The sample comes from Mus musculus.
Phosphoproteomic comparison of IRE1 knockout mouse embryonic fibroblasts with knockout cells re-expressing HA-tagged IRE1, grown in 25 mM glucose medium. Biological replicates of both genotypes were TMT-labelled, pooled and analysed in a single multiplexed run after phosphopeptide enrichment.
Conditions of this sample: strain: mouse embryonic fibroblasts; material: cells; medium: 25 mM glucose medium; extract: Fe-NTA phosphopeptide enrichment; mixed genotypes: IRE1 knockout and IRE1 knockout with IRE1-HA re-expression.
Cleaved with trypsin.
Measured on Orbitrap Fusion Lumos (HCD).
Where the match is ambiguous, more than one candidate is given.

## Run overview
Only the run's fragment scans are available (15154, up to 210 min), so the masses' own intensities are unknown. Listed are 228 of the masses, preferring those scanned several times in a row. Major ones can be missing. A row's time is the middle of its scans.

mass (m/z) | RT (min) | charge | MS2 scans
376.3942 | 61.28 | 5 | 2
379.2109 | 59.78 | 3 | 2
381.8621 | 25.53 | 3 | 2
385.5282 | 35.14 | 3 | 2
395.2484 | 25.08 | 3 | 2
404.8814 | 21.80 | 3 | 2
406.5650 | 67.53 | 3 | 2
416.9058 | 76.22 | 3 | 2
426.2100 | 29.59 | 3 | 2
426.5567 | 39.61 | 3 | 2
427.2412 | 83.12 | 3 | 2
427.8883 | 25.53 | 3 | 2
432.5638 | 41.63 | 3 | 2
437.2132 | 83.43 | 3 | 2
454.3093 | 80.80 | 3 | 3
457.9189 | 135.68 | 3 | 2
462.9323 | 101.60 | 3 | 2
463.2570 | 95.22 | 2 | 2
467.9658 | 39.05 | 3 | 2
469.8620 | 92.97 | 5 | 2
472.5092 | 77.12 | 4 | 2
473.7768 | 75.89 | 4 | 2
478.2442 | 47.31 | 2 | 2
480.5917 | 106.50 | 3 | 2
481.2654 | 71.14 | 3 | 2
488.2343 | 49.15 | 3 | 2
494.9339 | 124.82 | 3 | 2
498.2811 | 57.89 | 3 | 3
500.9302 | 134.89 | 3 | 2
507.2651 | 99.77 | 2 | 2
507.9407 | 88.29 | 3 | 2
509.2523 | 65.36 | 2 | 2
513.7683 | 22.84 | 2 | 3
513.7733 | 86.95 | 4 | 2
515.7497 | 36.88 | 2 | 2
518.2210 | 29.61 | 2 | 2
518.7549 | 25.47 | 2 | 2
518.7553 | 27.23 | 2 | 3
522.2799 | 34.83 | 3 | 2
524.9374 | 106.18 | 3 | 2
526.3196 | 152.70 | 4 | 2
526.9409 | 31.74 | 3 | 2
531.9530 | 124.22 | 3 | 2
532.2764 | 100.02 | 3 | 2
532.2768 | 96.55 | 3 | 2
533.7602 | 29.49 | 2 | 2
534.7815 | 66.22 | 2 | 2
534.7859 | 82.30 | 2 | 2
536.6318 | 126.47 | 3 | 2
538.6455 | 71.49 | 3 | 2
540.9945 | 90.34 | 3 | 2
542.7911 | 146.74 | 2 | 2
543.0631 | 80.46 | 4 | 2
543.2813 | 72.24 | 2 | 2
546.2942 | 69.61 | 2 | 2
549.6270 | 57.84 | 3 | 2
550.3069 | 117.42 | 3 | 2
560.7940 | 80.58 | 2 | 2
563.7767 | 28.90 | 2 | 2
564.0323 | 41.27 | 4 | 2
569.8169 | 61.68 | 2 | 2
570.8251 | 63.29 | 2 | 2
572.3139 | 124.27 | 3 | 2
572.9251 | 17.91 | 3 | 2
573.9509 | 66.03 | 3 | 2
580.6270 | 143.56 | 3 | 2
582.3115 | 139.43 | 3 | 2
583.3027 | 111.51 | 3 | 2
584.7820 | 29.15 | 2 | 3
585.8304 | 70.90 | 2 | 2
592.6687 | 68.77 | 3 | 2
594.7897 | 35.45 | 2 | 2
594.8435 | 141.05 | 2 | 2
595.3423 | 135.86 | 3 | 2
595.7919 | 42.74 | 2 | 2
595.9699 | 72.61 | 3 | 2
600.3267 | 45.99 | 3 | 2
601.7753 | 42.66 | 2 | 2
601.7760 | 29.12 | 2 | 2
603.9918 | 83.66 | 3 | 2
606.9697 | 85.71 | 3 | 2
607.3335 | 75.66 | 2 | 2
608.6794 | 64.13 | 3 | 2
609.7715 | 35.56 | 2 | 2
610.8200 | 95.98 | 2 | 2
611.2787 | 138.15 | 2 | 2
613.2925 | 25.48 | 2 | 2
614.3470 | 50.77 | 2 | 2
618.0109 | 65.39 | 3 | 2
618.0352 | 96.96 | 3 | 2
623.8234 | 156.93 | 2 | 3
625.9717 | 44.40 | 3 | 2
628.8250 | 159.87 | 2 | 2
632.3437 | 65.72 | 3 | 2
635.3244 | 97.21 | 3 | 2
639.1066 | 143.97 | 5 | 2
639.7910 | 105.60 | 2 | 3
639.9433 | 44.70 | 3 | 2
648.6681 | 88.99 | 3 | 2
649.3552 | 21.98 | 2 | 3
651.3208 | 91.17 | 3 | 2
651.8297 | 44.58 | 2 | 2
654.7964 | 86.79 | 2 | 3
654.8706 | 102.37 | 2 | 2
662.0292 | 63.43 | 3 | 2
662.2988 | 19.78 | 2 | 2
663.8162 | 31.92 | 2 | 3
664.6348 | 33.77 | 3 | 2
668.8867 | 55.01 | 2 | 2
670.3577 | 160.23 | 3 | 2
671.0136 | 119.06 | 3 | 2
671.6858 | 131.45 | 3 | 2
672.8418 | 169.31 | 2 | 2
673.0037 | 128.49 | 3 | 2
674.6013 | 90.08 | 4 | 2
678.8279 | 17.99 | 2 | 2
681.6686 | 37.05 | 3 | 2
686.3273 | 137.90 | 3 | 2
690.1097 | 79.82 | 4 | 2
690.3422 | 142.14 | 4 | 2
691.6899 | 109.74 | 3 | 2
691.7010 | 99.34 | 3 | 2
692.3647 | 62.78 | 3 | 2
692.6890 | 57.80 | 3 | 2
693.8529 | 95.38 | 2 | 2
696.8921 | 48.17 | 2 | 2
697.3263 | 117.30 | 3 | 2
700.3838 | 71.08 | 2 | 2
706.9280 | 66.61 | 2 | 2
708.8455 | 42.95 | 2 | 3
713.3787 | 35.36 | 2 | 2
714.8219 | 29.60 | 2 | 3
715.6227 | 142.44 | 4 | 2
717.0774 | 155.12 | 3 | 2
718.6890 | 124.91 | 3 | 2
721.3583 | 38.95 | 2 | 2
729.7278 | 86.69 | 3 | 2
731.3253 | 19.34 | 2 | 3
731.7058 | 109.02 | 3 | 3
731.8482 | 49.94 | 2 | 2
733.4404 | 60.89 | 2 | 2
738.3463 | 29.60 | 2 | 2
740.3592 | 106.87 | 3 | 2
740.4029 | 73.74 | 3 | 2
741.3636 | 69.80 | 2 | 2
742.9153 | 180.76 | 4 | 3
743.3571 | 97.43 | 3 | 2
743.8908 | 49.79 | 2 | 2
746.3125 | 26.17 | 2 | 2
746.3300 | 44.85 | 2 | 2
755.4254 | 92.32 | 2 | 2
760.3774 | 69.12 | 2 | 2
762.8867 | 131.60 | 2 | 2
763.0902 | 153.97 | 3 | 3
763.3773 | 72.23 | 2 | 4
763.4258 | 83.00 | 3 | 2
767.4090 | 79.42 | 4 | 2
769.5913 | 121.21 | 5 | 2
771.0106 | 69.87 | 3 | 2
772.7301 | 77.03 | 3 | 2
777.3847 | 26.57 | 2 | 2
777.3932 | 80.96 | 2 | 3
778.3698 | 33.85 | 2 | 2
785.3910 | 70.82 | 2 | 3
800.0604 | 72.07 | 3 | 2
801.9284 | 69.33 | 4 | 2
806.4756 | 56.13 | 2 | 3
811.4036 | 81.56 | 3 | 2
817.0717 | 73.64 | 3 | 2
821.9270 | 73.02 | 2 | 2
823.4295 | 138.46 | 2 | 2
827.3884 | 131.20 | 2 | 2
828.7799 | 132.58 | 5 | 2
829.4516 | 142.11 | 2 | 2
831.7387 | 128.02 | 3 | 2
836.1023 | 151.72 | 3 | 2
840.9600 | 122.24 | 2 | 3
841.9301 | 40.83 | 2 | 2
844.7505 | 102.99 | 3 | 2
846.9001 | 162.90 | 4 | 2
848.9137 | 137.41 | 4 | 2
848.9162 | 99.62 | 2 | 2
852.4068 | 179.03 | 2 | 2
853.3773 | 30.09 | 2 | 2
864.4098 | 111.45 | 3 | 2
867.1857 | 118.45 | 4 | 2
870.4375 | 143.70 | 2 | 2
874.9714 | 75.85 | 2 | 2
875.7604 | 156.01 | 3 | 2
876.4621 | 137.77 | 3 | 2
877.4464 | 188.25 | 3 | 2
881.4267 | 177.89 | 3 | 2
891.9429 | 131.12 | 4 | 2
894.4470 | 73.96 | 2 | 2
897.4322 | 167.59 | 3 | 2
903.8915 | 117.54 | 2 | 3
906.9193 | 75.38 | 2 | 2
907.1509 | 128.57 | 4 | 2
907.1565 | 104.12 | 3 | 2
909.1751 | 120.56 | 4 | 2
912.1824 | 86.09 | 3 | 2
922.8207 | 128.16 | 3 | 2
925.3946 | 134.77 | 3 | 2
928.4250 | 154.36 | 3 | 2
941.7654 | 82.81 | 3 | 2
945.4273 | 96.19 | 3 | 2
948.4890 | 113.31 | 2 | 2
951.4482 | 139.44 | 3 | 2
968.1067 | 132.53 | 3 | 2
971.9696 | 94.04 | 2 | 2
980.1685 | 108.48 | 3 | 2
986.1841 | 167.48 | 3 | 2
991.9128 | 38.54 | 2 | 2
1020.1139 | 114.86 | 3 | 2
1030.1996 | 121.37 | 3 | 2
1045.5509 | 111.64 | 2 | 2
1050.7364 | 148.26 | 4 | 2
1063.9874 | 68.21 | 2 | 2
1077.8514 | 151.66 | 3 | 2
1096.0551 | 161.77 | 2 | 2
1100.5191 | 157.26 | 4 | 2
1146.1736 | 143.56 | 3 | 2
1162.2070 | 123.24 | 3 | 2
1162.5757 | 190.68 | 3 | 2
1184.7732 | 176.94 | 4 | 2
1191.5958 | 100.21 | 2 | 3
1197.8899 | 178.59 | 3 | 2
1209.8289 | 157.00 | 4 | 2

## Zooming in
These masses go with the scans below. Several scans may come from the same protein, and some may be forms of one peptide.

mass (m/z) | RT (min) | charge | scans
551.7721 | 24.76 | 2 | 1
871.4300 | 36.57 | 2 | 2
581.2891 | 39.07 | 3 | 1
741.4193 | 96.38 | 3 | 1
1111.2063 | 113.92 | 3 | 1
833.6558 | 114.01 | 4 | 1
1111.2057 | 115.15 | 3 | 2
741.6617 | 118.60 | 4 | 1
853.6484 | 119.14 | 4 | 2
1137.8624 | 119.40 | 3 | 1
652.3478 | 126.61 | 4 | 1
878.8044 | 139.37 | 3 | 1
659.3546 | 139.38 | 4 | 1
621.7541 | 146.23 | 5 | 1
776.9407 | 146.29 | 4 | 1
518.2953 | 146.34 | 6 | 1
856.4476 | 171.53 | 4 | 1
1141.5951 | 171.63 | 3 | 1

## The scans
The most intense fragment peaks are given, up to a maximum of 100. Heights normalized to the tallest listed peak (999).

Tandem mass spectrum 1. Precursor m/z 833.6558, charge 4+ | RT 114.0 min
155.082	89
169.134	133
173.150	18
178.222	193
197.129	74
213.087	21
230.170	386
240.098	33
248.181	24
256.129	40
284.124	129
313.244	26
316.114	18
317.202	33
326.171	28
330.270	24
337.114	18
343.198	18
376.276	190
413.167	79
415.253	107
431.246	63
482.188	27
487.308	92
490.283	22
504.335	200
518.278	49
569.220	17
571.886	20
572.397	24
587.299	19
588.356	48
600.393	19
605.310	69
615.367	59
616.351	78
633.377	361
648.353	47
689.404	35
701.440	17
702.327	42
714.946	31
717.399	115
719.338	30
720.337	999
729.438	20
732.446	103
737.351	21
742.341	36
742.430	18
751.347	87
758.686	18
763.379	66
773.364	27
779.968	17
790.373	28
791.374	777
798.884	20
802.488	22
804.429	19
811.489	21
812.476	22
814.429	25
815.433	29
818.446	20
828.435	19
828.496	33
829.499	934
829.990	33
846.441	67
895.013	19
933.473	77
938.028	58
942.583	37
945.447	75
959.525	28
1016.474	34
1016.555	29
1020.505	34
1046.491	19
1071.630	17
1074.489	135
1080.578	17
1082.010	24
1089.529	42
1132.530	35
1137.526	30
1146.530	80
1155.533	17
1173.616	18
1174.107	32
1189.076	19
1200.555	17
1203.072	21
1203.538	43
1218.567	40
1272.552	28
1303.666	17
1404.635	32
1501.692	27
Assigned peaks: b5 (720.337) | y5 (829.499) | b6 (791.374) | intact tag (230.170) | y3 (633.377) | y2 (504.335) | y1 (376.276) | b9 (1074.489) | internal PV-CO (169.134) | internal DAP (284.124) | internal ETEK(+229.16) (717.399) | y5^2+ (415.253) | y4 (732.446) | y2-NH3 (487.308) | internal PG (155.082) | b18-H3PO4^2+ (1146.530) | internal PGEE (413.167) | y3-NH3 (616.351) | b8 (945.447) | internal PV (197.129) | b4 (605.310) | a6 (763.379) | b2 (431.246) | y3-H2O (615.367) | y12^2+ (938.028) | b3 (518.278) | internal TEK(+229.16) (588.356) | b10 (1203.538) | b5-H2O (702.327) | y6 (942.583) | b1 (317.202) | y10^2+ (829.990) | y8^2+ (714.946) | internal PVE (326.171) | b11-H3PO4 (1272.552) | b6-H2O (773.364) | b17-H3PO4^2+ (1082.010) | a3 (490.283) | y5-NH3 (812.476) | b19-H3PO4^2+ (1203.072) | y5-H2O (811.489) | internal EK(+229.16)EI (729.438) | internal K(+229.16)EI (600.393) | b4-H2O (587.299) | a9 (1046.491) | internal GEE (316.114) | y17-H3PO4^2+ (1173.616) | y15-H3PO4^2+ (1080.578) | y7 (1071.630)
Candidate: (+229.16)-SNSSDAPGEES(+79.97)SSETEK(+229.16)EIPVEQK(+229.16)
How sure: 50%
Not ruled out: (+229.16)-SNSSDAPGEESS(+79.97)SETEK(+229.16)EIPVEQK(+229.16) - 40%; (+229.16)-SNSSDAPGEESSS(+79.97)ETEK(+229.16)EIPVEQK(+229.16) - 5%
The fragments leave the site open.
Source protein: Nucleolar RNA helicase 2 (Ddx21, Q9JIK5)

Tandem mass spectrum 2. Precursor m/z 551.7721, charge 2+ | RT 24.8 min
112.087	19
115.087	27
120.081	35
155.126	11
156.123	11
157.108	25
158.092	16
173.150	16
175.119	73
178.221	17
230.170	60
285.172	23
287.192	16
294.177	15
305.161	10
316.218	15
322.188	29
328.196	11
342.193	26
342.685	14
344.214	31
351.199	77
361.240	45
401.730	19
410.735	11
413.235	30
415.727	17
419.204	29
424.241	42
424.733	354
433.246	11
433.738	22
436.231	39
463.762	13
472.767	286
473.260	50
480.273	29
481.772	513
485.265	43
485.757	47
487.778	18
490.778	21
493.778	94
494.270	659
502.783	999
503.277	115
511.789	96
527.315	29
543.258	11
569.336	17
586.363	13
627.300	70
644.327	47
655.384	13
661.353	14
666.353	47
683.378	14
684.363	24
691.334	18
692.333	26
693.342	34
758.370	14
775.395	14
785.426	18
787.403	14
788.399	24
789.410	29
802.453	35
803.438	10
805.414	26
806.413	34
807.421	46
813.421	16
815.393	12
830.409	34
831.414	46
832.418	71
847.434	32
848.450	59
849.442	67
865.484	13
Assigned peaks: parent-H3PO4^2+ (502.783) | y1 (175.119) | intact tag (230.170) | y3 (436.231) | immonium F (120.081) | b2 (344.214) | b3-H3PO4 (413.235) | y2 (322.188) | y3-NH3 (419.204) | b5-H3PO4^2+ (342.193) | y1-H2O (157.108) | b4-H3PO4^2+ (285.172) | immonium R-NH3 (112.087) | b6-H3PO4^2+ (415.727) | b4-H3PO4 (569.336) | b1 (287.192) | y1-NH3 (158.092) | a2 (316.218) | y5-H3PO4 (661.353) | b5-H3PO4 (683.378) | parent-NH3^2+ (543.258) | y2-NH3 (305.161)
Candidate: (+229.16)-GGS(+79.97)RNFR
How sure: 99%
Source protein: Nucleolar RNA helicase 2 (Ddx21, Q9JIK5)

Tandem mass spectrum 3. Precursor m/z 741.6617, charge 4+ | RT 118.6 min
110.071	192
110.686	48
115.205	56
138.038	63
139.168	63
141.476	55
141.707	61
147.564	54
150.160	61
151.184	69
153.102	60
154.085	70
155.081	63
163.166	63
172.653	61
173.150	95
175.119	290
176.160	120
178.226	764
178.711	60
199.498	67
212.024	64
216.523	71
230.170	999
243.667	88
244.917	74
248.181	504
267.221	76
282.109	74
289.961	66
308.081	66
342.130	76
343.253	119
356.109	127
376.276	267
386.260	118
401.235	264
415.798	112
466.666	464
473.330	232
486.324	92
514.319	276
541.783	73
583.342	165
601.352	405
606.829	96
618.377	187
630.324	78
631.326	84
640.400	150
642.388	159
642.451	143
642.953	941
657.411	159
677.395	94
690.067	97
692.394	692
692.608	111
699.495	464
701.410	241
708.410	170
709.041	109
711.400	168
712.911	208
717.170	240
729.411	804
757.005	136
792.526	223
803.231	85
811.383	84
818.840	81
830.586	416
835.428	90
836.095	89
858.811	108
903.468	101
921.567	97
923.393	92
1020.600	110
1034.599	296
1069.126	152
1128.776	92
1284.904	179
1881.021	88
Assigned peaks: intact tag (230.170) | y5^2+ (642.953) | b5 (729.411) | y6^2+ (699.495) | y6^3+ (466.666) | y3 (830.586) | b4 (601.352) | b3 (514.319) | y1 (376.276) | b2 (401.235) | parent-H3PO4^4+ (717.170) | y8^2+ (792.526) | y5 (1284.904) | b5-H2O (711.400) | b4-H2O (583.342) | y13-H3PO4^2+ (1069.126) | y7^2+ (757.005) | y3^2+ (415.798) | y12-H3PO4^2+ (1020.600) | y10^2+ (921.567) | a3 (486.324)
Candidate: (+229.16)-NGLSQPS(+79.97)EEEADIPK(+229.16)PK(+229.16)K(+229.16)
How sure: 99%
Source protein: Nucleolar RNA helicase 2 (Ddx21, Q9JIK5)

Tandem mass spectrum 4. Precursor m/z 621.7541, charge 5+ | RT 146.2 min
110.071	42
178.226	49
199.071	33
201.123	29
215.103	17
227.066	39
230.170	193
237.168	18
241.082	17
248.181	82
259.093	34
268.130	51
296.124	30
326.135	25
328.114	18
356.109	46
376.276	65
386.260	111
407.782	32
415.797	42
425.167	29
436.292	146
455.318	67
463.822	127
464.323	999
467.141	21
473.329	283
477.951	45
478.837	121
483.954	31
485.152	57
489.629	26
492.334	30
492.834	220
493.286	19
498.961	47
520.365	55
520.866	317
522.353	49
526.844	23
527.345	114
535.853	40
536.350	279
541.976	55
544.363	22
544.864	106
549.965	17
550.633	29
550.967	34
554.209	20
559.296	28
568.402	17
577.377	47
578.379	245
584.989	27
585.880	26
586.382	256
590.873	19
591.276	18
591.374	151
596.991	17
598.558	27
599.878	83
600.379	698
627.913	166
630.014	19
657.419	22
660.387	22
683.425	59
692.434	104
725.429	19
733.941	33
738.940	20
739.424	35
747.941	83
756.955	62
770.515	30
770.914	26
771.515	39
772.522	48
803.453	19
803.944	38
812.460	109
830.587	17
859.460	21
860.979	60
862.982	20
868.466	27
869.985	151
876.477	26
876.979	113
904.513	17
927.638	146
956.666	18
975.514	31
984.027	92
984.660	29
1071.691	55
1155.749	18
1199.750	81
Assigned peaks: y4^2+ (464.323) | b7^2+ (600.379) | y5^2+ (520.866) | y2 (473.329) | b6^2+ (536.350) | y6^2+ (578.379) | b5^2+ (492.834) | intact tag (230.170) | y7^2+ (627.913) | b7-H2O^2+ (591.374) | y4 (927.638) | b4^2+ (436.292) | b6-H2O^2+ (527.345) | b12-H3PO4^2+ (876.979) | b11-H3PO4^2+ (812.460) | y8^2+ (692.434) | b14-H3PO4^2+ (984.027) | b10-H3PO4^2+ (747.941) | b7 (1199.750) | y2-H2O (455.318) | y1 (376.276) | y9^2+ (756.955) | internal DIPK(+229.16) (683.425) | b6 (1071.691) | y3^2+ (415.797) | internal EE (259.093) | b3^2+ (407.782) | internal LS (201.123) | b5 (984.660) | y2^2+ (237.168) | y6 (1155.749) | a5 (956.666) | y3 (830.587) | internal IPK(+229.16) (568.402) | y12-H3PO4^2+ (904.513) | internal VD (215.103) | internal EE-H2O (241.082)
Candidate: (+229.16)-LK(+229.16)NGLSQPS(+79.97)EEEVDIPK(+229.16)PK(+229.16)
How sure: 99%
Source protein: Nucleolar RNA helicase 2 (Ddx21, Q9JIK5)

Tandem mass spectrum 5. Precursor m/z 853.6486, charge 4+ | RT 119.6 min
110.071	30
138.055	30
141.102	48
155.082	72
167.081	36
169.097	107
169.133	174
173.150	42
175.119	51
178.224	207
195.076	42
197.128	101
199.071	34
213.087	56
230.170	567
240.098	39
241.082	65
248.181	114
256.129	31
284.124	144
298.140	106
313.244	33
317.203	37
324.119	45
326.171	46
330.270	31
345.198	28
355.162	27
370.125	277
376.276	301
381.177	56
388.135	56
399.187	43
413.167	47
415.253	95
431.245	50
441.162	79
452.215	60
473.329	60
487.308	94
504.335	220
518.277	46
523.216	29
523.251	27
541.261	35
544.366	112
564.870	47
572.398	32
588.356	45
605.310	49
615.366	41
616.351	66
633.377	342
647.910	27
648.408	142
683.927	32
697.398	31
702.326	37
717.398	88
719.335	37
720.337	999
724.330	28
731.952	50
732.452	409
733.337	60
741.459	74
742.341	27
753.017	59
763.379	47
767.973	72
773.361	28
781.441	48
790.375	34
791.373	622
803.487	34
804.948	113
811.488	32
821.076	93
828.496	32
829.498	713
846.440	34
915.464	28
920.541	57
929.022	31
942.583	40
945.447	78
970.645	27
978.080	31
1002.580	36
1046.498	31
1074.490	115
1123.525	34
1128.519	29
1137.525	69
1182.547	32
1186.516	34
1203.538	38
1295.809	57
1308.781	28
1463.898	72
Assigned peaks: b5 (720.337) | y5 (829.498) | b6 (791.373) | intact tag (230.170) | y4 (732.452) | y3 (633.377) | y1 (376.276) | y2 (504.335) | internal PV-CO (169.133) | internal DAP (284.124) | b9 (1074.490) | internal AP (169.097) | internal PV (197.128) | y5^2+ (415.253) | y2-NH3 (487.308) | internal ETEK(+229.16) (717.398) | b8 (945.447) | internal PG (155.082) | y3-NH3 (616.351) | b2 (431.245) | b4 (605.310) | internal AP-CO (141.102) | internal PGEE (413.167) | a6 (763.379) | internal PVE (326.171) | b3 (518.277) | internal TEK(+229.16) (588.356) | y3-H2O (615.366) | y6 (942.583) | b10 (1203.538) | b1 (317.203) | b5-H2O (702.326) | b10-NH3 (1186.516) | y5-H2O (811.488) | y12-H3PO4^2+ (929.022) | a9 (1046.498) | y21^4+ (724.330) | b6-H2O (773.361) | internal APGE (355.162)
Candidate: (+229.16)-SNSSDAPGEESS(+79.97)S(+79.97)ETEK(+229.16)EIPVEQK(+229.16)
How sure: 30%
Not ruled out: (+229.16)-SNSSDAPGEES(+79.97)SS(+79.97)ETEK(+229.16)EIPVEQK(+229.16) - 30%; (+229.16)-SNSSDAPGEESS(+79.97)SET(+79.97)EK(+229.16)EIPVEQK(+229.16) - 15%; (+229.16)-SNSSDAPGEES(+79.97)SSET(+79.97)EK(+229.16)EIPVEQK(+229.16) - 15%
The fragments leave the site open.
Source protein: Nucleolar RNA helicase 2 (Ddx21, Q9JIK5)

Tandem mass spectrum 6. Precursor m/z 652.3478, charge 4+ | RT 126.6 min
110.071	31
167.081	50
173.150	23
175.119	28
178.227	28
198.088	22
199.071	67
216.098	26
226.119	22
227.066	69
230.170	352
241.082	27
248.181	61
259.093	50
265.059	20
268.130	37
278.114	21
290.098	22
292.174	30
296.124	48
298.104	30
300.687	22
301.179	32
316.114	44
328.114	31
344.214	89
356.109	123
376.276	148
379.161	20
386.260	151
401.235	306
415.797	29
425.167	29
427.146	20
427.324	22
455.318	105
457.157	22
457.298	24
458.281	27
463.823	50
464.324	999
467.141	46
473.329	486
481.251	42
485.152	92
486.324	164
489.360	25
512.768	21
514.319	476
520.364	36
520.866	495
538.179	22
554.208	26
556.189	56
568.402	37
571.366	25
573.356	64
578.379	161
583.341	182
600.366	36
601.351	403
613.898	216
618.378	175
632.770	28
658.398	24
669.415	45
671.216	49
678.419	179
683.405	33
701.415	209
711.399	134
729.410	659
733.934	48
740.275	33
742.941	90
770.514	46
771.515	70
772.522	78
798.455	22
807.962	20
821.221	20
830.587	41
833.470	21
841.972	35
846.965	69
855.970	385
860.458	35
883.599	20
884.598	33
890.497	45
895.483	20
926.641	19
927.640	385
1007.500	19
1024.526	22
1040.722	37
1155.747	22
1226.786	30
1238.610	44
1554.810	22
Compared with scan 3, the neutral mass is about 357.26 Da lighter. Recurring here: scan 3's b2, b3, b4, b5 and y1. Moved by the same mass, divided by the ion's charge: scan 3's y3 to 473.329 (y2 here), y5 to 927.640 (y4 here), y5^2+ to 464.324 (y4^2+ here), y6^2+ to 520.866 (y5^2+ here), y7^2+ to 578.379 (y6^2+ here).
Assigned peaks: y4^2+ (464.324) | b5 (729.410) | y5^2+ (520.866) | y2 (473.329) | b3 (514.319) | b4 (601.351) | y4 (927.640) | intact tag (230.170) | b2 (401.235) | y7^2+ (613.898) | a5 (701.415) | b4-H2O (583.341) | y8^2+ (678.419) | a3 (486.324) | y6^2+ (578.379) | y1 (376.276) | b5-H2O (711.399) | y2-H2O (455.318) | y9^2+ (742.941) | b1 (344.214) | a4 (573.356) | internal EE (259.093) | y9-H2O^2+ (733.934) | y12-H3PO4^2+ (890.497) | y8-H2O^2+ (669.415) | internal EAD (316.114) | y3 (830.587) | y5 (1040.722) | internal IPK(+229.16) (568.402) | y11-H3PO4^2+ (841.972) | internal EAD-H2O (298.104) | y7 (1226.786) | y3^2+ (415.797) | internal EE-H2O (241.082) | internal SQ (216.098) | b8-H3PO4 (1024.526) | y6 (1155.747) | y10-H2O^2+ (798.455) | internal SQ-H2O (198.088) | internal QP (226.119) | b7-H3PO4 (895.483) | internal PS(+79.97) (265.059)
Candidate: (+229.16)-NGLSQPS(+79.97)EEEADIPK(+229.16)PK(+229.16)
How sure: 99%
Source protein: Nucleolar RNA helicase 2 (Ddx21, Q9JIK5)

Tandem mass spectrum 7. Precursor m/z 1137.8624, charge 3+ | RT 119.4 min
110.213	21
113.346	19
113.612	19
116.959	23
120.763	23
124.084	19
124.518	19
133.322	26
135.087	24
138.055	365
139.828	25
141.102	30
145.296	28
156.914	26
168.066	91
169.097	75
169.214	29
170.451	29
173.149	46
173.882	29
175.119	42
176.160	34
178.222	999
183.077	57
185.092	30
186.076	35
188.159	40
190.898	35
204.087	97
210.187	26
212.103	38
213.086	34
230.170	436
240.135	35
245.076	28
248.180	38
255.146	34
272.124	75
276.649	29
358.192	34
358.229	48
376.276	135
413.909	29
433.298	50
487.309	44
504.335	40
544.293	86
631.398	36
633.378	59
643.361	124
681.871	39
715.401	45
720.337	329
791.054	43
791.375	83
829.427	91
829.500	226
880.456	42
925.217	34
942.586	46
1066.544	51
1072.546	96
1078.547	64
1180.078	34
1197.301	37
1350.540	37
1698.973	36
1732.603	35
Assigned peaks: intact tag (230.170) | b5 (720.337) | y5 (829.500) | y1 (376.276) | b6 (791.375) | y3 (633.378) | y6 (942.586) | y2-NH3 (487.309) | y2 (504.335)
Candidate: (+229.16)-SNSSDAPGEES(+79.97)S(+79.97)SETEK(+229.16)EIPVEQK(+229.16)
How sure: 20%
Not ruled out: (+229.16)-SNSSDAPGEES(+79.97)SS(+79.97)ETEK(+229.16)EIPVEQK(+229.16) - 20%; (+229.16)-SNSSDAPGEESS(+79.97)S(+79.97)ETEK(+229.16)EIPVEQK(+229.16) - 15%; (+229.16)-SNSSDAPGEES(+79.97)SSET(+79.97)EK(+229.16)EIPVEQK(+229.16) - 15%; none of these - 30%
The fragments leave the site open.
Source protein: Nucleolar RNA helicase 2 (Ddx21, Q9JIK5), if the peptide is right

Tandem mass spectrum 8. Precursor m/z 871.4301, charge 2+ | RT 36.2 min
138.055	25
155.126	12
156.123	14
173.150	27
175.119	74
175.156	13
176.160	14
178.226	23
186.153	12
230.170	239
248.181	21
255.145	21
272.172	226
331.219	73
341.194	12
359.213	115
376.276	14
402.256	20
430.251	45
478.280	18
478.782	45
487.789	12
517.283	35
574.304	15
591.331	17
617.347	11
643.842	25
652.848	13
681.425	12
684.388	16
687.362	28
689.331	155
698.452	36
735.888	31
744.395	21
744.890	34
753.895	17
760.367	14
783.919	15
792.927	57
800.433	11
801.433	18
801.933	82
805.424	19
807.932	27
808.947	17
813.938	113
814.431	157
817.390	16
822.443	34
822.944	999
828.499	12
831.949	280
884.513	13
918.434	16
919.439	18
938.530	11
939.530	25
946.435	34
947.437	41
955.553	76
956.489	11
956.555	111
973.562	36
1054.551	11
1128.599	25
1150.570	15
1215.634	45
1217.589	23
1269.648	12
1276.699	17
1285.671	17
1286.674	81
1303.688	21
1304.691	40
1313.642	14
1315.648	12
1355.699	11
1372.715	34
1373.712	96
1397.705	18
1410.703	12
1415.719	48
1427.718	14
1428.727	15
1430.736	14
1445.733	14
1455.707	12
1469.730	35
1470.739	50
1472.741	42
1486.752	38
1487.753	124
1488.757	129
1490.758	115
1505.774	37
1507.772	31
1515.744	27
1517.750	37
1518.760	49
Assigned peaks: intact tag (230.170) | y2 (272.172) | b5 (689.331) | b1 (359.213) | b9-NH3 (1286.674) | y7-H3PO4 (955.553) | y1 (175.119) | a1 (331.219) | b2 (430.251) | y4-H3PO4 (698.452) | b3 (517.283) | b10-H3PO4 (1372.715) | b8 (946.435) | parent-H3PO4^2+ (822.443) | b9-NH3^2+ (643.842) | b9 (1303.688) | y2-NH3 (255.145) | a2 (402.256) | y7-H3PO4^2+ (478.280) | a8 iso1 (919.439) | b9-H2O (1285.671) | b7 (817.390) | a8 (918.434) | b4 (574.304) | b6 (760.367) | y6-H3PO4 (884.513) | y3-H3PO4 (341.194)
Candidate: (+229.16)-EASGDAGEK(+229.16)S(+79.97)PR
How sure: 99%
Source protein: Nucleolar RNA helicase 2 (Ddx21, Q9JIK5)

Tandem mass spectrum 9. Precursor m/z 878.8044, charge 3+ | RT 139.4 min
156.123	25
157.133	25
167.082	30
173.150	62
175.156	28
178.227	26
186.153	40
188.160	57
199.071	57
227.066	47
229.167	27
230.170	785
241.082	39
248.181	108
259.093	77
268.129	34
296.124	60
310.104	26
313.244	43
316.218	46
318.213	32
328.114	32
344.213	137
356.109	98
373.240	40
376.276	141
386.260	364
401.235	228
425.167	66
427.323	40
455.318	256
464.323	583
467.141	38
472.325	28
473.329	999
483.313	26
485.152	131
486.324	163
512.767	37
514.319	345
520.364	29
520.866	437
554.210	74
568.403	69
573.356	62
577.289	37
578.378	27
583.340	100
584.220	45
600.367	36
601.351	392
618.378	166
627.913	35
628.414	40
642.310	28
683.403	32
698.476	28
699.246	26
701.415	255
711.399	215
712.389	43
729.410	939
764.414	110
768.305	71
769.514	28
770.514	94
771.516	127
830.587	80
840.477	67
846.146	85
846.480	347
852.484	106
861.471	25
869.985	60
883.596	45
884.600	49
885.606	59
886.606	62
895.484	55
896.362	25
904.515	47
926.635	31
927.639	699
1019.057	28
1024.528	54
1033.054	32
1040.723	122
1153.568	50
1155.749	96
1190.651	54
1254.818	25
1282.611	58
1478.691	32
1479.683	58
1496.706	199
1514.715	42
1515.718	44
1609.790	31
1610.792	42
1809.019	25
Against scan 4, this peptide measures about 470.34 Da lighter. The peaks in common include scan 4's y2, y3, y4, y4^2+, y5^2+, y6, y6^2+ and y7^2+. Shifted by that mass: that scan's b5 to 514.319 (b3 here), b6 to 601.351 (b4 here), b7 to 729.410 (b5 here).
Assigned peaks: y2 (473.329) | b5 (729.410) | intact tag (230.170) | y4 (927.639) | y4^2+ (464.323) | y5^2+ (520.866) | b4 (601.351) | b3 (514.319) | y2-H2O (455.318) | a5 (701.415) | b2 (401.235) | b5-H2O (711.399) | b12-H3PO4 (1496.706) | a3 (486.324) | y1 (376.276) | b1 (344.213) | y5 (1040.723) | b4-H2O (583.340) | y6 (1155.749) | parent-H3PO4^3+ (846.146) | y3 (830.587) | internal EE (259.093) | internal IPK(+229.16) (568.403) | a4 (573.356) | b10-H3PO4 (1282.611) | b7-H3PO4 (895.484) | b8-H3PO4 (1024.528) | b9-H3PO4 (1153.568) | y12-H3PO4^2+ (904.515) | a1 (316.218) | b5-NH3 (712.389) | b13-H3PO4 iso1 (1610.792) | y7^2+ iso1 (628.414) | a2 (373.240) | internal EE-H2O (241.082) | y7^2+ (627.913) | b13-H3PO4 (1609.790) | y6^2+ (578.378) | y7 (1254.818)
Candidate: (+229.16)-NGLSQPS(+79.97)EEEVDIPK(+229.16)PK(+229.16)
How sure: 99%
Source protein: Nucleolar RNA helicase 2 (Ddx21, Q9JIK5)

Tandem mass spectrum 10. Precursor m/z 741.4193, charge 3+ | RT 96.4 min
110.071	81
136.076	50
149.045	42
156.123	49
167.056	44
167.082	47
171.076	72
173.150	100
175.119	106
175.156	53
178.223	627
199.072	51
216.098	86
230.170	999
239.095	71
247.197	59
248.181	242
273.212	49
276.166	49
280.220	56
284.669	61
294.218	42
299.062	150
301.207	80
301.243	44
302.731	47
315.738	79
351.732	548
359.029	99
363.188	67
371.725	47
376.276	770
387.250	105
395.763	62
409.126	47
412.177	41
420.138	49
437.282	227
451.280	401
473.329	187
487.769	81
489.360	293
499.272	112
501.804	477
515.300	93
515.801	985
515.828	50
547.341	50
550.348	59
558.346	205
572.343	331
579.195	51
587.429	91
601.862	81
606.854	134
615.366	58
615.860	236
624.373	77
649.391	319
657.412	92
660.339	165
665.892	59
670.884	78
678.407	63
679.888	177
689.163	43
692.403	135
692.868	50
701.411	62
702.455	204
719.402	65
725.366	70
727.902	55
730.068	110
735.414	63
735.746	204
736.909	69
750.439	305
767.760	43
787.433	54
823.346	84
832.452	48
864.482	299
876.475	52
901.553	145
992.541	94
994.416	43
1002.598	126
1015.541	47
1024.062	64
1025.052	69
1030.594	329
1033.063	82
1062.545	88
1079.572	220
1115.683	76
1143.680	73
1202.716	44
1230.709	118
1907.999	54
Assigned peaks: intact tag (230.170) | b5^2+ (515.801) | y1 (376.276) | b2^2+ (351.732) | b4^2+ (451.280) | b6^2+ (572.343) | b5 (1030.594) | y3 (649.391) | y4 (750.439) | y5 (864.482) | y2 (489.360) | b7^2+ (615.860) | y7 (1079.572) | b2 (702.455) | parent-NH3^3+ (735.746) | b8^2+ (679.888) | b4 (901.553) | b7-H2O^2+ (606.854) | a5 (1002.598) | b7 (1230.709) | b3^2+ (387.250) | y6 (992.541) | b1 (587.429) | y7-NH3 (1062.545) | internal SQ (216.098) | y6-H2O^2+ (487.769) | b8-H2O^2+ (670.884) | a6 (1115.683) | b6 (1143.680) | b9^2+ (736.909) | parent-H2O^3+ (735.414) | b9-H2O^2+ (727.902) | b10^2+ (787.433) | a7 (1202.716) | b1^2+ (294.218)
Candidate: (+229.16)-K(+229.16)DAQELSQNTC(+57.02)IK(+229.16)
How sure: 99%
Source protein: Nucleolar RNA helicase 2 (Ddx21, Q9JIK5)

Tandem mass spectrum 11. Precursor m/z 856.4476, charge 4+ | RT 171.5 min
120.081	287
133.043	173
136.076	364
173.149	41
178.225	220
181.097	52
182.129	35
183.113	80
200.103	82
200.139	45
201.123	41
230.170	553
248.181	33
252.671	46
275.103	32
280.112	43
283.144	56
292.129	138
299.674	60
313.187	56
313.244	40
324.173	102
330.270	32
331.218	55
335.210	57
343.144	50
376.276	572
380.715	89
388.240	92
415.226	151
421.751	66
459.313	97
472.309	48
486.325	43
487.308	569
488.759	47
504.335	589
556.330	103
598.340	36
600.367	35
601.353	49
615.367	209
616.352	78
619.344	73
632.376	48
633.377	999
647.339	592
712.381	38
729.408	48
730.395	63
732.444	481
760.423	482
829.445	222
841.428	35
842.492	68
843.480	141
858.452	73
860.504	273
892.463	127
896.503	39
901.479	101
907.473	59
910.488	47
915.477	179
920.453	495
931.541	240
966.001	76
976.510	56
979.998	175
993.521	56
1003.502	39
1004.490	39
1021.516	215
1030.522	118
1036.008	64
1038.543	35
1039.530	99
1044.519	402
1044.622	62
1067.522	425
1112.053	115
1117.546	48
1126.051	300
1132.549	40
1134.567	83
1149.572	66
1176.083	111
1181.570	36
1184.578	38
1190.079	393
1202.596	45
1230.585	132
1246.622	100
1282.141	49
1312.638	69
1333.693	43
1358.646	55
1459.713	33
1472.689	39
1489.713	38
Assigned peaks: y3 (633.377) | b4 (647.339) | y2 (504.335) | y1 (376.276) | b3 (487.308) | intact tag (230.170) | b6 (920.453) | b5 (760.423) | y4 (732.444) | b7 (1067.522) | b13^2+ (1044.519) | b15^2+ (1190.079) | immonium Y (136.076) | b14^2+ (1126.051) | immonium F (120.081) | y5 (860.504) | y6 (931.541) | y3-H2O (615.367) | b11^2+ (915.477) | b12^2+ (979.998) | immonium C(cam) (133.043) | y5-NH3 (843.480) | internal YQ (292.129) | b8 (1230.585) | a6 (892.463) | b16^2+ (1246.622) | a7 (1039.530) | a3 (459.313) | b2 (388.240) | internal AQ (200.103) | y3-NH3 (616.352) | a4 (619.344) | y5-H2O (842.492) | y5-H2O^2+ (421.751) | b13-NH3^2+ (1036.008) | internal NK(+229.16)EE (730.395) | y7 (1044.622) | internal QLA (313.187) | b9 (1358.646) | b1 (331.218) | internal NK(+229.16)E (601.353) | b17^2+ (1282.141) | internal NK(+229.16) (472.309) | b14-NH3^2+ (1117.546) | internal QNK(+229.16)E (729.408) | y2^2+ (252.671) | a8 (1202.596) | y2-H2O (486.325) | b10 (1472.689) | b15-NH3^2+ (1181.570) | internal QNK(+229.16) (600.367)
Candidate: (+229.16)-TGVC(+57.02)IC(+57.02)FYQNK(+229.16)EEYQLAQVEQK(+229.16)
How sure: 99%
Source protein: Nucleolar RNA helicase 2 (Ddx21, Q9JIK5)

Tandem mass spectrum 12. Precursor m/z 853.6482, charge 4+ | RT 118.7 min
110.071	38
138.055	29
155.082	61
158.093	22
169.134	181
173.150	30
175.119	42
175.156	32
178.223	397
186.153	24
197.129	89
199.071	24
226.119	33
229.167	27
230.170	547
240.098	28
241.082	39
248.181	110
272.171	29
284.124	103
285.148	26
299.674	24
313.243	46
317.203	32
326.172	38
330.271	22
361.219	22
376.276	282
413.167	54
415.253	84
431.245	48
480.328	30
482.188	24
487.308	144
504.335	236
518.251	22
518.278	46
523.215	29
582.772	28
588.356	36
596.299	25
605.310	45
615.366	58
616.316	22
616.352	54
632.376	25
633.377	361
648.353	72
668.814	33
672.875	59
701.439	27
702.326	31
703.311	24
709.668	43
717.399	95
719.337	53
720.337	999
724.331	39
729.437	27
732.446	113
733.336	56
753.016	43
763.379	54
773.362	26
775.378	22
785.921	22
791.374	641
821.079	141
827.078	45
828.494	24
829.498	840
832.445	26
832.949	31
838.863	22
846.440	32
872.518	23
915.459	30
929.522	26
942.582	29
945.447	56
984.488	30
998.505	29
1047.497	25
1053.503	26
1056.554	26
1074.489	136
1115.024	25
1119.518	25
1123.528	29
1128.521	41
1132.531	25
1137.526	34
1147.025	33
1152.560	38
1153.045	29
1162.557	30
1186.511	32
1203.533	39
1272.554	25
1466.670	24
Assigned peaks: b5 (720.337) | y5 (829.498) | b6 (791.374) | intact tag (230.170) | y3 (633.377) | y1 (376.276) | y2 (504.335) | internal PV-CO (169.134) | y2-NH3 (487.308) | b9 (1074.489) | y4 (732.446) | internal DAP (284.124) | internal ETEK(+229.16) (717.399) | internal PV (197.129) | y5^2+ (415.253) | internal PG (155.082) | y3-H2O (615.366) | b8 (945.447) | internal PGEE (413.167) | y3-NH3 (616.352) | a6 (763.379) | b2 (431.245) | b3 (518.278) | b4 (605.310) | y21^4+ (724.331) | b10 (1203.533) | internal PVE (326.172) | internal TEK(+229.16) (588.356) | internal APG (226.119) | b10-NH3 (1186.511) | b1 (317.203) | b5-H2O (702.326) | y6 (942.582) | internal EK(+229.16)EI (729.437) | y12-NH3^2+ (929.522) | b6-H2O (773.362) | b11-H3PO4 (1272.554) | b5-NH3 (703.311)
Candidate: (+229.16)-SNSSDAPGEES(+79.97)S(+79.97)SETEK(+229.16)EIPVEQK(+229.16)
How sure: 30%
Not ruled out: (+229.16)-SNSSDAPGEES(+79.97)SS(+79.97)ETEK(+229.16)EIPVEQK(+229.16) - 25%; (+229.16)-SNSSDAPGEESS(+79.97)S(+79.97)ETEK(+229.16)EIPVEQK(+229.16) - 15%; (+229.16)-SNSSDAPGEES(+79.97)SSET(+79.97)EK(+229.16)EIPVEQK(+229.16) - 10%; none of these - 20%
The fragments leave the site open.
Source protein: Nucleolar RNA helicase 2 (Ddx21, Q9JIK5), if the peptide is right

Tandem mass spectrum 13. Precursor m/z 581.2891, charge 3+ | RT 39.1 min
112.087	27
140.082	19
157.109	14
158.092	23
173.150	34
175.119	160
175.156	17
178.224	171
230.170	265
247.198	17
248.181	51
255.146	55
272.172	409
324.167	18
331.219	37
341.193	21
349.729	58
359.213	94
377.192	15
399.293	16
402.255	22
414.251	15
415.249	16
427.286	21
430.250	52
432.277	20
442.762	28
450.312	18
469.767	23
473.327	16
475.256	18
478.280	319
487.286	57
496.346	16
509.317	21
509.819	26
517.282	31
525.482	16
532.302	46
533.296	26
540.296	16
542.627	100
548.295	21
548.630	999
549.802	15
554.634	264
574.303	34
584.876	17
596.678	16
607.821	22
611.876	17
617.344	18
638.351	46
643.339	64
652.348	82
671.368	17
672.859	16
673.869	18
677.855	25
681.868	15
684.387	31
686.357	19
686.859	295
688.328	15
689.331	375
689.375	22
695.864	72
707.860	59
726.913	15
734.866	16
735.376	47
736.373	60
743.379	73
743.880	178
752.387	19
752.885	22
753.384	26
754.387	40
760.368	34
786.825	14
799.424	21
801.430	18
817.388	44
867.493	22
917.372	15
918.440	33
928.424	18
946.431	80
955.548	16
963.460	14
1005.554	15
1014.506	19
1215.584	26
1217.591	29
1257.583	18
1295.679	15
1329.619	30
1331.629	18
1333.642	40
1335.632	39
Same neutral mass as scan 8, at another charge, but 3 min later. Shared peaks include scan 8's b3, b4, b5, b6, b7, b8, y1 and y2.
Assigned peaks: parent-H3PO4^3+ (548.630) | y2 (272.172) | b5 (689.331) | y7-H3PO4^2+ (478.280) | b10-H3PO4^2+ (686.859) | intact tag (230.170) | y1 (175.119) | b1 (359.213) | b9^2+ (652.348) | b8 (946.431) | b9-H2O^2+ (643.339) | y4-H3PO4^2+ (349.729) | y2-NH3 (255.146) | b2 (430.250) | b7 (817.388) | a1 (331.219) | b4 (574.303) | b6 (760.368) | a8 (918.440) | b3 (517.282) | y6-H3PO4^2+ (442.762) | immonium R-NH3 (112.087) | y1-NH3 (158.092) | a2 (402.255) | y10-H3PO4^2+ (607.821) | y3-H3PO4 (341.193) | b8-H2O (928.424) | y7-H3PO4 (955.548) | y5-H3PO4^2+ (414.251) | y1-H2O (157.109)
Candidate: (+229.16)-EASGDAGEK(+229.16)S(+79.97)PR
How sure: 99%
Source protein: Nucleolar RNA helicase 2 (Ddx21, Q9JIK5)

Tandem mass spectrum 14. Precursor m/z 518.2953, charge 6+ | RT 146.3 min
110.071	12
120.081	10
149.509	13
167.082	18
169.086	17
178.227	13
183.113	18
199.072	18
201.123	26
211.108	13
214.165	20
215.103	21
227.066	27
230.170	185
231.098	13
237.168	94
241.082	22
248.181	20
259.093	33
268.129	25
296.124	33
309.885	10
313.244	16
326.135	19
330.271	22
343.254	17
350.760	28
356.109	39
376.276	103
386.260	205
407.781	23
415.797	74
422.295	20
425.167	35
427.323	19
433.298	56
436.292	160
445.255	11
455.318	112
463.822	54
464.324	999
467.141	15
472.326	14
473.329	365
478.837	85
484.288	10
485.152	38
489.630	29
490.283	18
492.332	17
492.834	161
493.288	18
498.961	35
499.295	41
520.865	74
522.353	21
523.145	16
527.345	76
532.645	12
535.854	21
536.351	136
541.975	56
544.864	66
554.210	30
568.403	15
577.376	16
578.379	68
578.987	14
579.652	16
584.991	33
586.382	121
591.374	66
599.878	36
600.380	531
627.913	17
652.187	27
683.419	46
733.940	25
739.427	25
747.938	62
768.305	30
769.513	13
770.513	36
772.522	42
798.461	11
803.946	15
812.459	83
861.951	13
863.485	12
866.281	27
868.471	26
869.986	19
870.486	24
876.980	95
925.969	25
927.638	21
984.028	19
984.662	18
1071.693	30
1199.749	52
Same neutral mass as scan 4, in a different charge state and at about the same time. Shared peaks include scan 4's y2, y2^2+, y3^2+, y4, y4^2+, y5^2+, y6^2+ and y7^2+.
Assigned peaks: y4^2+ (464.324) | b7^2+ (600.380) | y2 (473.329) | intact tag (230.170) | b5^2+ (492.834) | b4^2+ (436.292) | b6^2+ (536.351) | y2-H2O (455.318) | y1 (376.276) | b12-H3PO4^2+ (876.980) | y2^2+ (237.168) | b11-H3PO4^2+ (812.459) | b6-H2O^2+ (527.345) | y3^2+ (415.797) | y5^2+ (520.865) | y6^2+ (578.379) | b7-H2O^2+ (591.374) | b10-H3PO4^2+ (747.938) | b7 (1199.749) | b9-H3PO4^2+ (683.419) | internal EE (259.093) | b6 (1071.693) | b2^2+ (350.760) | internal PS(+79.97)EEE (652.187) | internal LS (201.123) | b12^2+ (925.969) | b3^2+ (407.781) | internal EE-H2O (241.082) | y4 (927.638) | internal VD (215.103) | b14-H3PO4^2+ (984.028) | internal LS-H2O (183.113) | b5 (984.662) | b1 (343.254) | y7^2+ (627.913) | internal PS(+79.97)EE (523.145) | internal IPK(+229.16) (568.403) | internal EE-CO (231.098) | y4^3+ (309.885)
Candidate: (+229.16)-LK(+229.16)NGLSQPS(+79.97)EEEVDIPK(+229.16)PK(+229.16)
How sure: 99%
Source protein: Nucleolar RNA helicase 2 (Ddx21, Q9JIK5)

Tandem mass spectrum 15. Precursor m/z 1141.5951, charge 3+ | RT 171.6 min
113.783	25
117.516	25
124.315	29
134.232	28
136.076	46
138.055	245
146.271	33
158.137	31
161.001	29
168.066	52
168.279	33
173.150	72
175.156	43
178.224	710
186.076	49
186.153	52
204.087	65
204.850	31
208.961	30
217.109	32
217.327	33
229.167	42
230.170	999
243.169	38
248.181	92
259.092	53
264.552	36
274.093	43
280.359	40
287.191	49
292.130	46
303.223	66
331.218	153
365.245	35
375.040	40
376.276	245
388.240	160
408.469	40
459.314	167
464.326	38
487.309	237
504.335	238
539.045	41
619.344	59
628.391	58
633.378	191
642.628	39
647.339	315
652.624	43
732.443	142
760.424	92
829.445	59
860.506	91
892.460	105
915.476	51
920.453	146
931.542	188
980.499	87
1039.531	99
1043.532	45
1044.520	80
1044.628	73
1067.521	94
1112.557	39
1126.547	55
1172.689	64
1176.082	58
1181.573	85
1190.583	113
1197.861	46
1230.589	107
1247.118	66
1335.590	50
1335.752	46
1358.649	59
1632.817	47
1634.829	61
Same neutral mass as scan 11, at another charge and at about the same time. Shared peaks include that scan's b13^2+, y1, y2, y3, y4, y5, y6 and y7.
Assigned peaks: intact tag (230.170) | b4 (647.339) | y1 (376.276) | y2 (504.335) | b3 (487.309) | y3 (633.378) | y6 (931.542) | a3 (459.314) | b2 (388.240) | b1 (331.218) | b6 (920.453) | y4 (732.443) | b8 (1230.589) | a6 (892.460) | a7 (1039.531) | b7 (1067.521) | b5 (760.424) | y5 (860.506) | b15-NH3^2+ (1181.573) | b13^2+ (1044.520) | y7 (1044.628) | a1 (303.223) | y8 (1172.689) | b9 (1358.649) | a4 (619.344) | internal EE (259.092) | b11^2+ (915.476) | internal YQ (292.130) | y9 (1335.752) | immonium Y (136.076)
Candidate: (+229.16)-TGVC(+57.02)IC(+57.02)FYQNK(+229.16)EEYQLAQVEQK(+229.16)
How sure: 99%
Source protein: Nucleolar RNA helicase 2 (Ddx21, Q9JIK5)

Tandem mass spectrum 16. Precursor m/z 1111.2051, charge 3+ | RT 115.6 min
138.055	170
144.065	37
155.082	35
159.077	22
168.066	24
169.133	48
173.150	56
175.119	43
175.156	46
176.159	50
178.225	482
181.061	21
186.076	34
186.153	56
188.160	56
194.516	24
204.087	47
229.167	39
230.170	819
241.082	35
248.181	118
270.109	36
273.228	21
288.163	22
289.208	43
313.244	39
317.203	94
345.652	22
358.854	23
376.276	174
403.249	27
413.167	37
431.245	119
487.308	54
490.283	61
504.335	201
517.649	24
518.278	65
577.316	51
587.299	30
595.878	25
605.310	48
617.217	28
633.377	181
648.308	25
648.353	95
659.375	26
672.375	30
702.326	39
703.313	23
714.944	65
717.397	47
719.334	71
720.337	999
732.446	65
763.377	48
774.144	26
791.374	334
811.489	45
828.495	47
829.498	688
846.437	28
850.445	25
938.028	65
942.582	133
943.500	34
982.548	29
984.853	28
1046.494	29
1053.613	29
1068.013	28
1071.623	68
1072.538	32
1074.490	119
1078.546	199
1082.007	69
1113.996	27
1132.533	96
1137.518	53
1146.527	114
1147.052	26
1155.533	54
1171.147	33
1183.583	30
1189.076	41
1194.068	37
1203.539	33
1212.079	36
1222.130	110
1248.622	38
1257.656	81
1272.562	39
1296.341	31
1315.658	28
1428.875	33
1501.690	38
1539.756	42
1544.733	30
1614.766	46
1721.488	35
Assigned peaks: b5 (720.337) | intact tag (230.170) | y5 (829.498) | b6 (791.374) | y2 (504.335) | parent-H3PO4^3+ (1078.546) | y3 (633.377) | y1 (376.276) | y6 (942.582) | b2 (431.245) | b9 (1074.490) | b18-H3PO4^2+ (1146.527) | y18-H3PO4^2+ (1222.130) | b1 (317.203) | y19-H3PO4^2+ (1257.656) | b17-H3PO4^2+ (1082.007) | y7 (1071.623) | b3 (518.278) | y12^2+ (938.028) | y8^2+ (714.944) | y4 (732.446) | a3 (490.283) | y2-NH3 (487.308) | a4 (577.316) | a6 (763.377) | b4 (605.310) | internal ETEK(+229.16) (717.397) | y5-H2O (811.489) | a1 (289.208) | b5-H2O (702.326) | b11-H3PO4 (1272.562) | internal PGEE (413.167) | internal PG (155.082) | b10 (1203.539) | y8 (1428.875) | b4-H2O (587.299) | y7-H2O (1053.613) | a9 (1046.494) | a2 (403.249) | b5-NH3 (703.313)
Candidate: (+229.16)-SNSSDAPGEES(+79.97)SSETEK(+229.16)EIPVEQK(+229.16)
How sure: 55%
Not ruled out: (+229.16)-SNSSDAPGEESS(+79.97)SETEK(+229.16)EIPVEQK(+229.16) - 30%; (+229.16)-SNSSDAPGEESSS(+79.97)ETEK(+229.16)EIPVEQK(+229.16) - 5%
The fragments leave the site open.
Source protein: Nucleolar RNA helicase 2 (Ddx21, Q9JIK5)

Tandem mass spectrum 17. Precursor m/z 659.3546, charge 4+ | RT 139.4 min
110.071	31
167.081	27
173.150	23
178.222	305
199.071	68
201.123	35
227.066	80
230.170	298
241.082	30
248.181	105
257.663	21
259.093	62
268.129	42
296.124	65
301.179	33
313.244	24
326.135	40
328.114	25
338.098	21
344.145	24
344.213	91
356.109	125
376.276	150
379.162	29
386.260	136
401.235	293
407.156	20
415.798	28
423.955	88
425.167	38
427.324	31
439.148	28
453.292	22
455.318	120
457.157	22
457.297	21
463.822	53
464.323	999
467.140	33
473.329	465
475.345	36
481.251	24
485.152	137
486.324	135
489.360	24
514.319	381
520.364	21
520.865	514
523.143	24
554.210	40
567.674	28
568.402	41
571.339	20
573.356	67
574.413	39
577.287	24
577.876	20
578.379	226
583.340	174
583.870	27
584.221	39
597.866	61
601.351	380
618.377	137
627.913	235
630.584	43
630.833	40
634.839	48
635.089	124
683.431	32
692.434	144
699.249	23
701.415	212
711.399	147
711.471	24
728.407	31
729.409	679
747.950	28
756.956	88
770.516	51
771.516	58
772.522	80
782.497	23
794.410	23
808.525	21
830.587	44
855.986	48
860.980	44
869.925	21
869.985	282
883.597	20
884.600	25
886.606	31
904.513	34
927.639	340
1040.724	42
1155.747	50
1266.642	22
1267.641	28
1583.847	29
The same neutral mass as scan 9, at another charge and at about the same time. The peaks in common include scan 9's y3, y4, y4^2+, y5, y5^2+, y6, y6^2+ and y7^2+.
Assigned peaks: y4^2+ (464.323) | b5 (729.409) | y5^2+ (520.865) | y2 (473.329) | b3 (514.319) | b4 (601.351) | y4 (927.639) | intact tag (230.170) | b2 (401.235) | y7^2+ (627.913) | y6^2+ (578.379) | a5 (701.415) | b4-H2O (583.340) | y1 (376.276) | b5-H2O (711.399) | y8^2+ (692.434) | a3 (486.324) | y2-H2O (455.318) | b1 (344.213) | y9^2+ (756.956) | a4 (573.356) | internal EE (259.093) | y6 (1155.747) | y11-H3PO4^2+ (855.986) | y3 (830.587) | y5 (1040.724) | internal IPK(+229.16) (568.402) | internal EVD-H2O (326.135) | internal LS (201.123) | y12-H3PO4^2+ (904.513) | y8-H2O^2+ (683.431) | internal EE-H2O (241.082) | y9-H2O^2+ (747.950) | y3^2+ (415.798) | internal EVD (344.145) | internal PS(+79.97)EE (523.143)
Candidate: (+229.16)-NGLSQPS(+79.97)EEEVDIPK(+229.16)PK(+229.16)
How sure: 99%
Source protein: Nucleolar RNA helicase 2 (Ddx21, Q9JIK5)

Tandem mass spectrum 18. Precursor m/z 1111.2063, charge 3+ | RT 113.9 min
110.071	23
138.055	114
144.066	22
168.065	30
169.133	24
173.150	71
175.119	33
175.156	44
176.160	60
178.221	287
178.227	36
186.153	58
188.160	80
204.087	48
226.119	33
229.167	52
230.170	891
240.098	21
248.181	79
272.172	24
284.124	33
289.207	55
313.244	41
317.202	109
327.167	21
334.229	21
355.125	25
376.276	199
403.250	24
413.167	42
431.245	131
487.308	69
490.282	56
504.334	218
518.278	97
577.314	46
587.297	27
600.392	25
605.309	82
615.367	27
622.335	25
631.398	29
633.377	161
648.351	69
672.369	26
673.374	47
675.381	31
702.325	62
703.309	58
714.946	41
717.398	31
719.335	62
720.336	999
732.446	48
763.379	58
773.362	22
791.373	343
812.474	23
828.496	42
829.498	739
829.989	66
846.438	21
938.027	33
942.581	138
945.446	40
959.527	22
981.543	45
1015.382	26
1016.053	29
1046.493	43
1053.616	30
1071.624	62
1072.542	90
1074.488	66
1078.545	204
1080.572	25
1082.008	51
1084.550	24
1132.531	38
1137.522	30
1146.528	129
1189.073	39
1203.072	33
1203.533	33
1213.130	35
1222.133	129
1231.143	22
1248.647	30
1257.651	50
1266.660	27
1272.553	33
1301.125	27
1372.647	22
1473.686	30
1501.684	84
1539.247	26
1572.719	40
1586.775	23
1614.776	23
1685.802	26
Assigned peaks: b5 (720.336) | intact tag (230.170) | y5 (829.498) | b6 (791.373) | y2 (504.334) | parent-H3PO4^3+ (1078.545) | y1 (376.276) | y3 (633.377) | y6 (942.581) | b2 (431.245) | y18-H3PO4^2+ (1222.133) | b18-H3PO4^2+ (1146.528) | b1 (317.202) | b3 (518.278) | b4 (605.309) | y2-NH3 (487.308) | y10^2+ (829.989) | b9 (1074.488) | b5-H2O (702.325) | y7 (1071.624) | b5-NH3 (703.309) | a6 (763.379) | a3 (490.282) | a1 (289.207) | b17-H3PO4^2+ (1082.008) | y19-H3PO4^2+ (1257.651) | y4 (732.446) | a4 (577.314) | y13^2+ (981.543) | a9 (1046.493) | internal PGEE (413.167) | y8^2+ (714.946) | b8 (945.446) | b10 (1203.533) | internal APG (226.119) | internal DAP (284.124) | b19-H3PO4^2+ (1203.072) | b11-H3PO4 (1272.553) | y12^2+ (938.027) | internal ETEK(+229.16) (717.398) | y7-H2O (1053.616) | y14-H3PO4^2+ (1016.053) | b21-H3PO4^2+ (1301.125) | b4-H2O (587.297) | y3-H2O (615.367) | y15-H3PO4^2+ (1080.572) | internal K(+229.16)EI (600.392) | a2 (403.250) | y5-NH3 (812.474) | b6-H2O (773.362)
Candidate: (+229.16)-SNSSDAPGEES(+79.97)SSETEK(+229.16)EIPVEQK(+229.16)
How sure: 85%
Not ruled out: (+229.16)-SNSSDAPGEESS(+79.97)SETEK(+229.16)EIPVEQK(+229.16) - 10%
The fragments leave the site open.
Source protein: Nucleolar RNA helicase 2 (Ddx21, Q9JIK5)

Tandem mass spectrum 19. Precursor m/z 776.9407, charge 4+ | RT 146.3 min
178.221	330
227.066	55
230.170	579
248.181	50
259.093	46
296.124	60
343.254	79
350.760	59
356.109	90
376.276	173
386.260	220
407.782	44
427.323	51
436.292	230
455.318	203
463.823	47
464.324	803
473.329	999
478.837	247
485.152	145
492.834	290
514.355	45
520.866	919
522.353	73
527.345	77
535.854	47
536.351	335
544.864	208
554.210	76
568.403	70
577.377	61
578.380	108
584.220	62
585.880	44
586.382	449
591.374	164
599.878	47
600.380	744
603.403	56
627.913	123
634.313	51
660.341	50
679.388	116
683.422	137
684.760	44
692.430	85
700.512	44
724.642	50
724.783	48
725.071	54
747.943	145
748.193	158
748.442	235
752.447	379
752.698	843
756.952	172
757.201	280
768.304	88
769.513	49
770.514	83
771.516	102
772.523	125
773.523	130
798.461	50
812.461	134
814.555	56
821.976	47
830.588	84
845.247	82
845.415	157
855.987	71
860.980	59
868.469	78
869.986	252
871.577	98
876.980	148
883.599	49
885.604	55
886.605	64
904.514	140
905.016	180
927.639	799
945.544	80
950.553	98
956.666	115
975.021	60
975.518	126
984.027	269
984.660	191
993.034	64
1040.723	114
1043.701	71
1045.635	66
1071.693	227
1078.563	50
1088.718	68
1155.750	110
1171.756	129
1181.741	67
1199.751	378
Same neutral mass as scan 4, at another charge and at about the same time. Shared peaks include scan 4's y4, y4^2+, y5^2+, y6, y6^2+, y7^2+, y8^2+ and y9^2+.
Assigned peaks: y2 (473.329) | y5^2+ (520.866) | parent-H3PO4^4+ iso1 (752.698) | y4^2+ (464.324) | y4 (927.639) | b7^2+ (600.380) | intact tag (230.170) | parent-H3PO4^4+ (752.447) | b7 (1199.751) | b6^2+ (536.351) | b5^2+ (492.834) | b14-H3PO4^2+ (984.027) | y9-NH3^2+ (748.442) | b4^2+ (436.292) | b6 (1071.693) | y2-H2O (455.318) | b5 (984.660) | y12-H3PO4^2+ iso1 (905.016) | y1 (376.276) | y9^2+ (756.952) | b7-H2O^2+ (591.374) | b12-H3PO4^2+ (876.980) | b10-H3PO4^2+ (747.943) | y12-H3PO4^2+ (904.514) | b9-H3PO4^2+ (683.422) | b11-H3PO4^2+ (812.461) | a7 (1171.756) | y7^2+ (627.913) | a5 (956.666) | y5 (1040.723) | y6 (1155.750) | y6^2+ (578.380) | b4 (871.577) | y8^2+ (692.430) | y3 (830.588) | b1 (343.254) | b6-H2O^2+ (527.345) | a6 (1043.701) | y11-H3PO4^2+ (855.987) | internal IPK(+229.16) (568.403) | b7-H2O (1181.741) | b2^2+ (350.760) | b3 (814.555) | internal EE (259.093) | b2 (700.512) | b3^2+ (407.782)
Candidate: (+229.16)-LK(+229.16)NGLSQPS(+79.97)EEEVDIPK(+229.16)PK(+229.16)
How sure: 99%
Source protein: Nucleolar RNA helicase 2 (Ddx21, Q9JIK5)

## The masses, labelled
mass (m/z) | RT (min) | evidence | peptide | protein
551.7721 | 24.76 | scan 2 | (+229.16)-GGS(+79.97)RNFR | Ddx21
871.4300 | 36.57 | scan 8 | (+229.16)-EASGDAGEK(+229.16)S(+79.97)PR | Ddx21
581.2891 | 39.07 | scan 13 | (+229.16)-EASGDAGEK(+229.16)S(+79.97)PR | Ddx21
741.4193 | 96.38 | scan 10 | (+229.16)-K(+229.16)DAQELSQNTC(+57.02)IK(+229.16) | Ddx21
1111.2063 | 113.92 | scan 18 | (+229.16)-SNSSDAPGEES(+79.97)SSETEK(+229.16)EIPVEQK(+229.16) (site uncertain) | Ddx21
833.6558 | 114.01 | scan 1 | (+229.16)-SNSSDAPGEES(+79.97)SSETEK(+229.16)EIPVEQK(+229.16) (site uncertain) | Ddx21
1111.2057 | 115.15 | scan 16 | (+229.16)-SNSSDAPGEES(+79.97)SSETEK(+229.16)EIPVEQK(+229.16) (site uncertain) | Ddx21
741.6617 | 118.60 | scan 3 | (+229.16)-NGLSQPS(+79.97)EEEADIPK(+229.16)PK(+229.16)K(+229.16) | Ddx21
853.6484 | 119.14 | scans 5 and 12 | (+229.16)-SNSSDAPGEESS(+79.97)S(+79.97)ETEK(+229.16)EIPVEQK(+229.16) (site uncertain) | Ddx21
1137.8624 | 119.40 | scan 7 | (+229.16)-SNSSDAPGEES(+79.97)S(+79.97)SETEK(+229.16)EIPVEQK(+229.16) (only a guess) | Ddx21, if the peptide is right
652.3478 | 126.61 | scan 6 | (+229.16)-NGLSQPS(+79.97)EEEADIPK(+229.16)PK(+229.16) | Ddx21
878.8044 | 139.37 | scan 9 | (+229.16)-NGLSQPS(+79.97)EEEVDIPK(+229.16)PK(+229.16) | Ddx21
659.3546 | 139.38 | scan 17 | (+229.16)-NGLSQPS(+79.97)EEEVDIPK(+229.16)PK(+229.16) | Ddx21
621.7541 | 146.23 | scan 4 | (+229.16)-LK(+229.16)NGLSQPS(+79.97)EEEVDIPK(+229.16)PK(+229.16) | Ddx21
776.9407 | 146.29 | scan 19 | (+229.16)-LK(+229.16)NGLSQPS(+79.97)EEEVDIPK(+229.16)PK(+229.16) | Ddx21
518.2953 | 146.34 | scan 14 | (+229.16)-LK(+229.16)NGLSQPS(+79.97)EEEVDIPK(+229.16)PK(+229.16) | Ddx21
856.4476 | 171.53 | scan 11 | (+229.16)-TGVC(+57.02)IC(+57.02)FYQNK(+229.16)EEYQLAQVEQK(+229.16) | Ddx21
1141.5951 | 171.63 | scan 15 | (+229.16)-TGVC(+57.02)IC(+57.02)FYQNK(+229.16)EEYQLAQVEQK(+229.16) | Ddx21

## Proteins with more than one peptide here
- Scans 1, 2, 3, 4, 5, 6, 8, 9, 10, 11, 13, 14, 15, 16, 17, 18 and 19: 9 peptides of Nucleolar RNA helicase 2 (Ddx21, Q9JIK5). These scans cover residues 149-166, 184-202, 209-220, 233-256, 521-533, 606-627 and 812-818 of its 851 residues. Scans 7 and 12 may belong here too.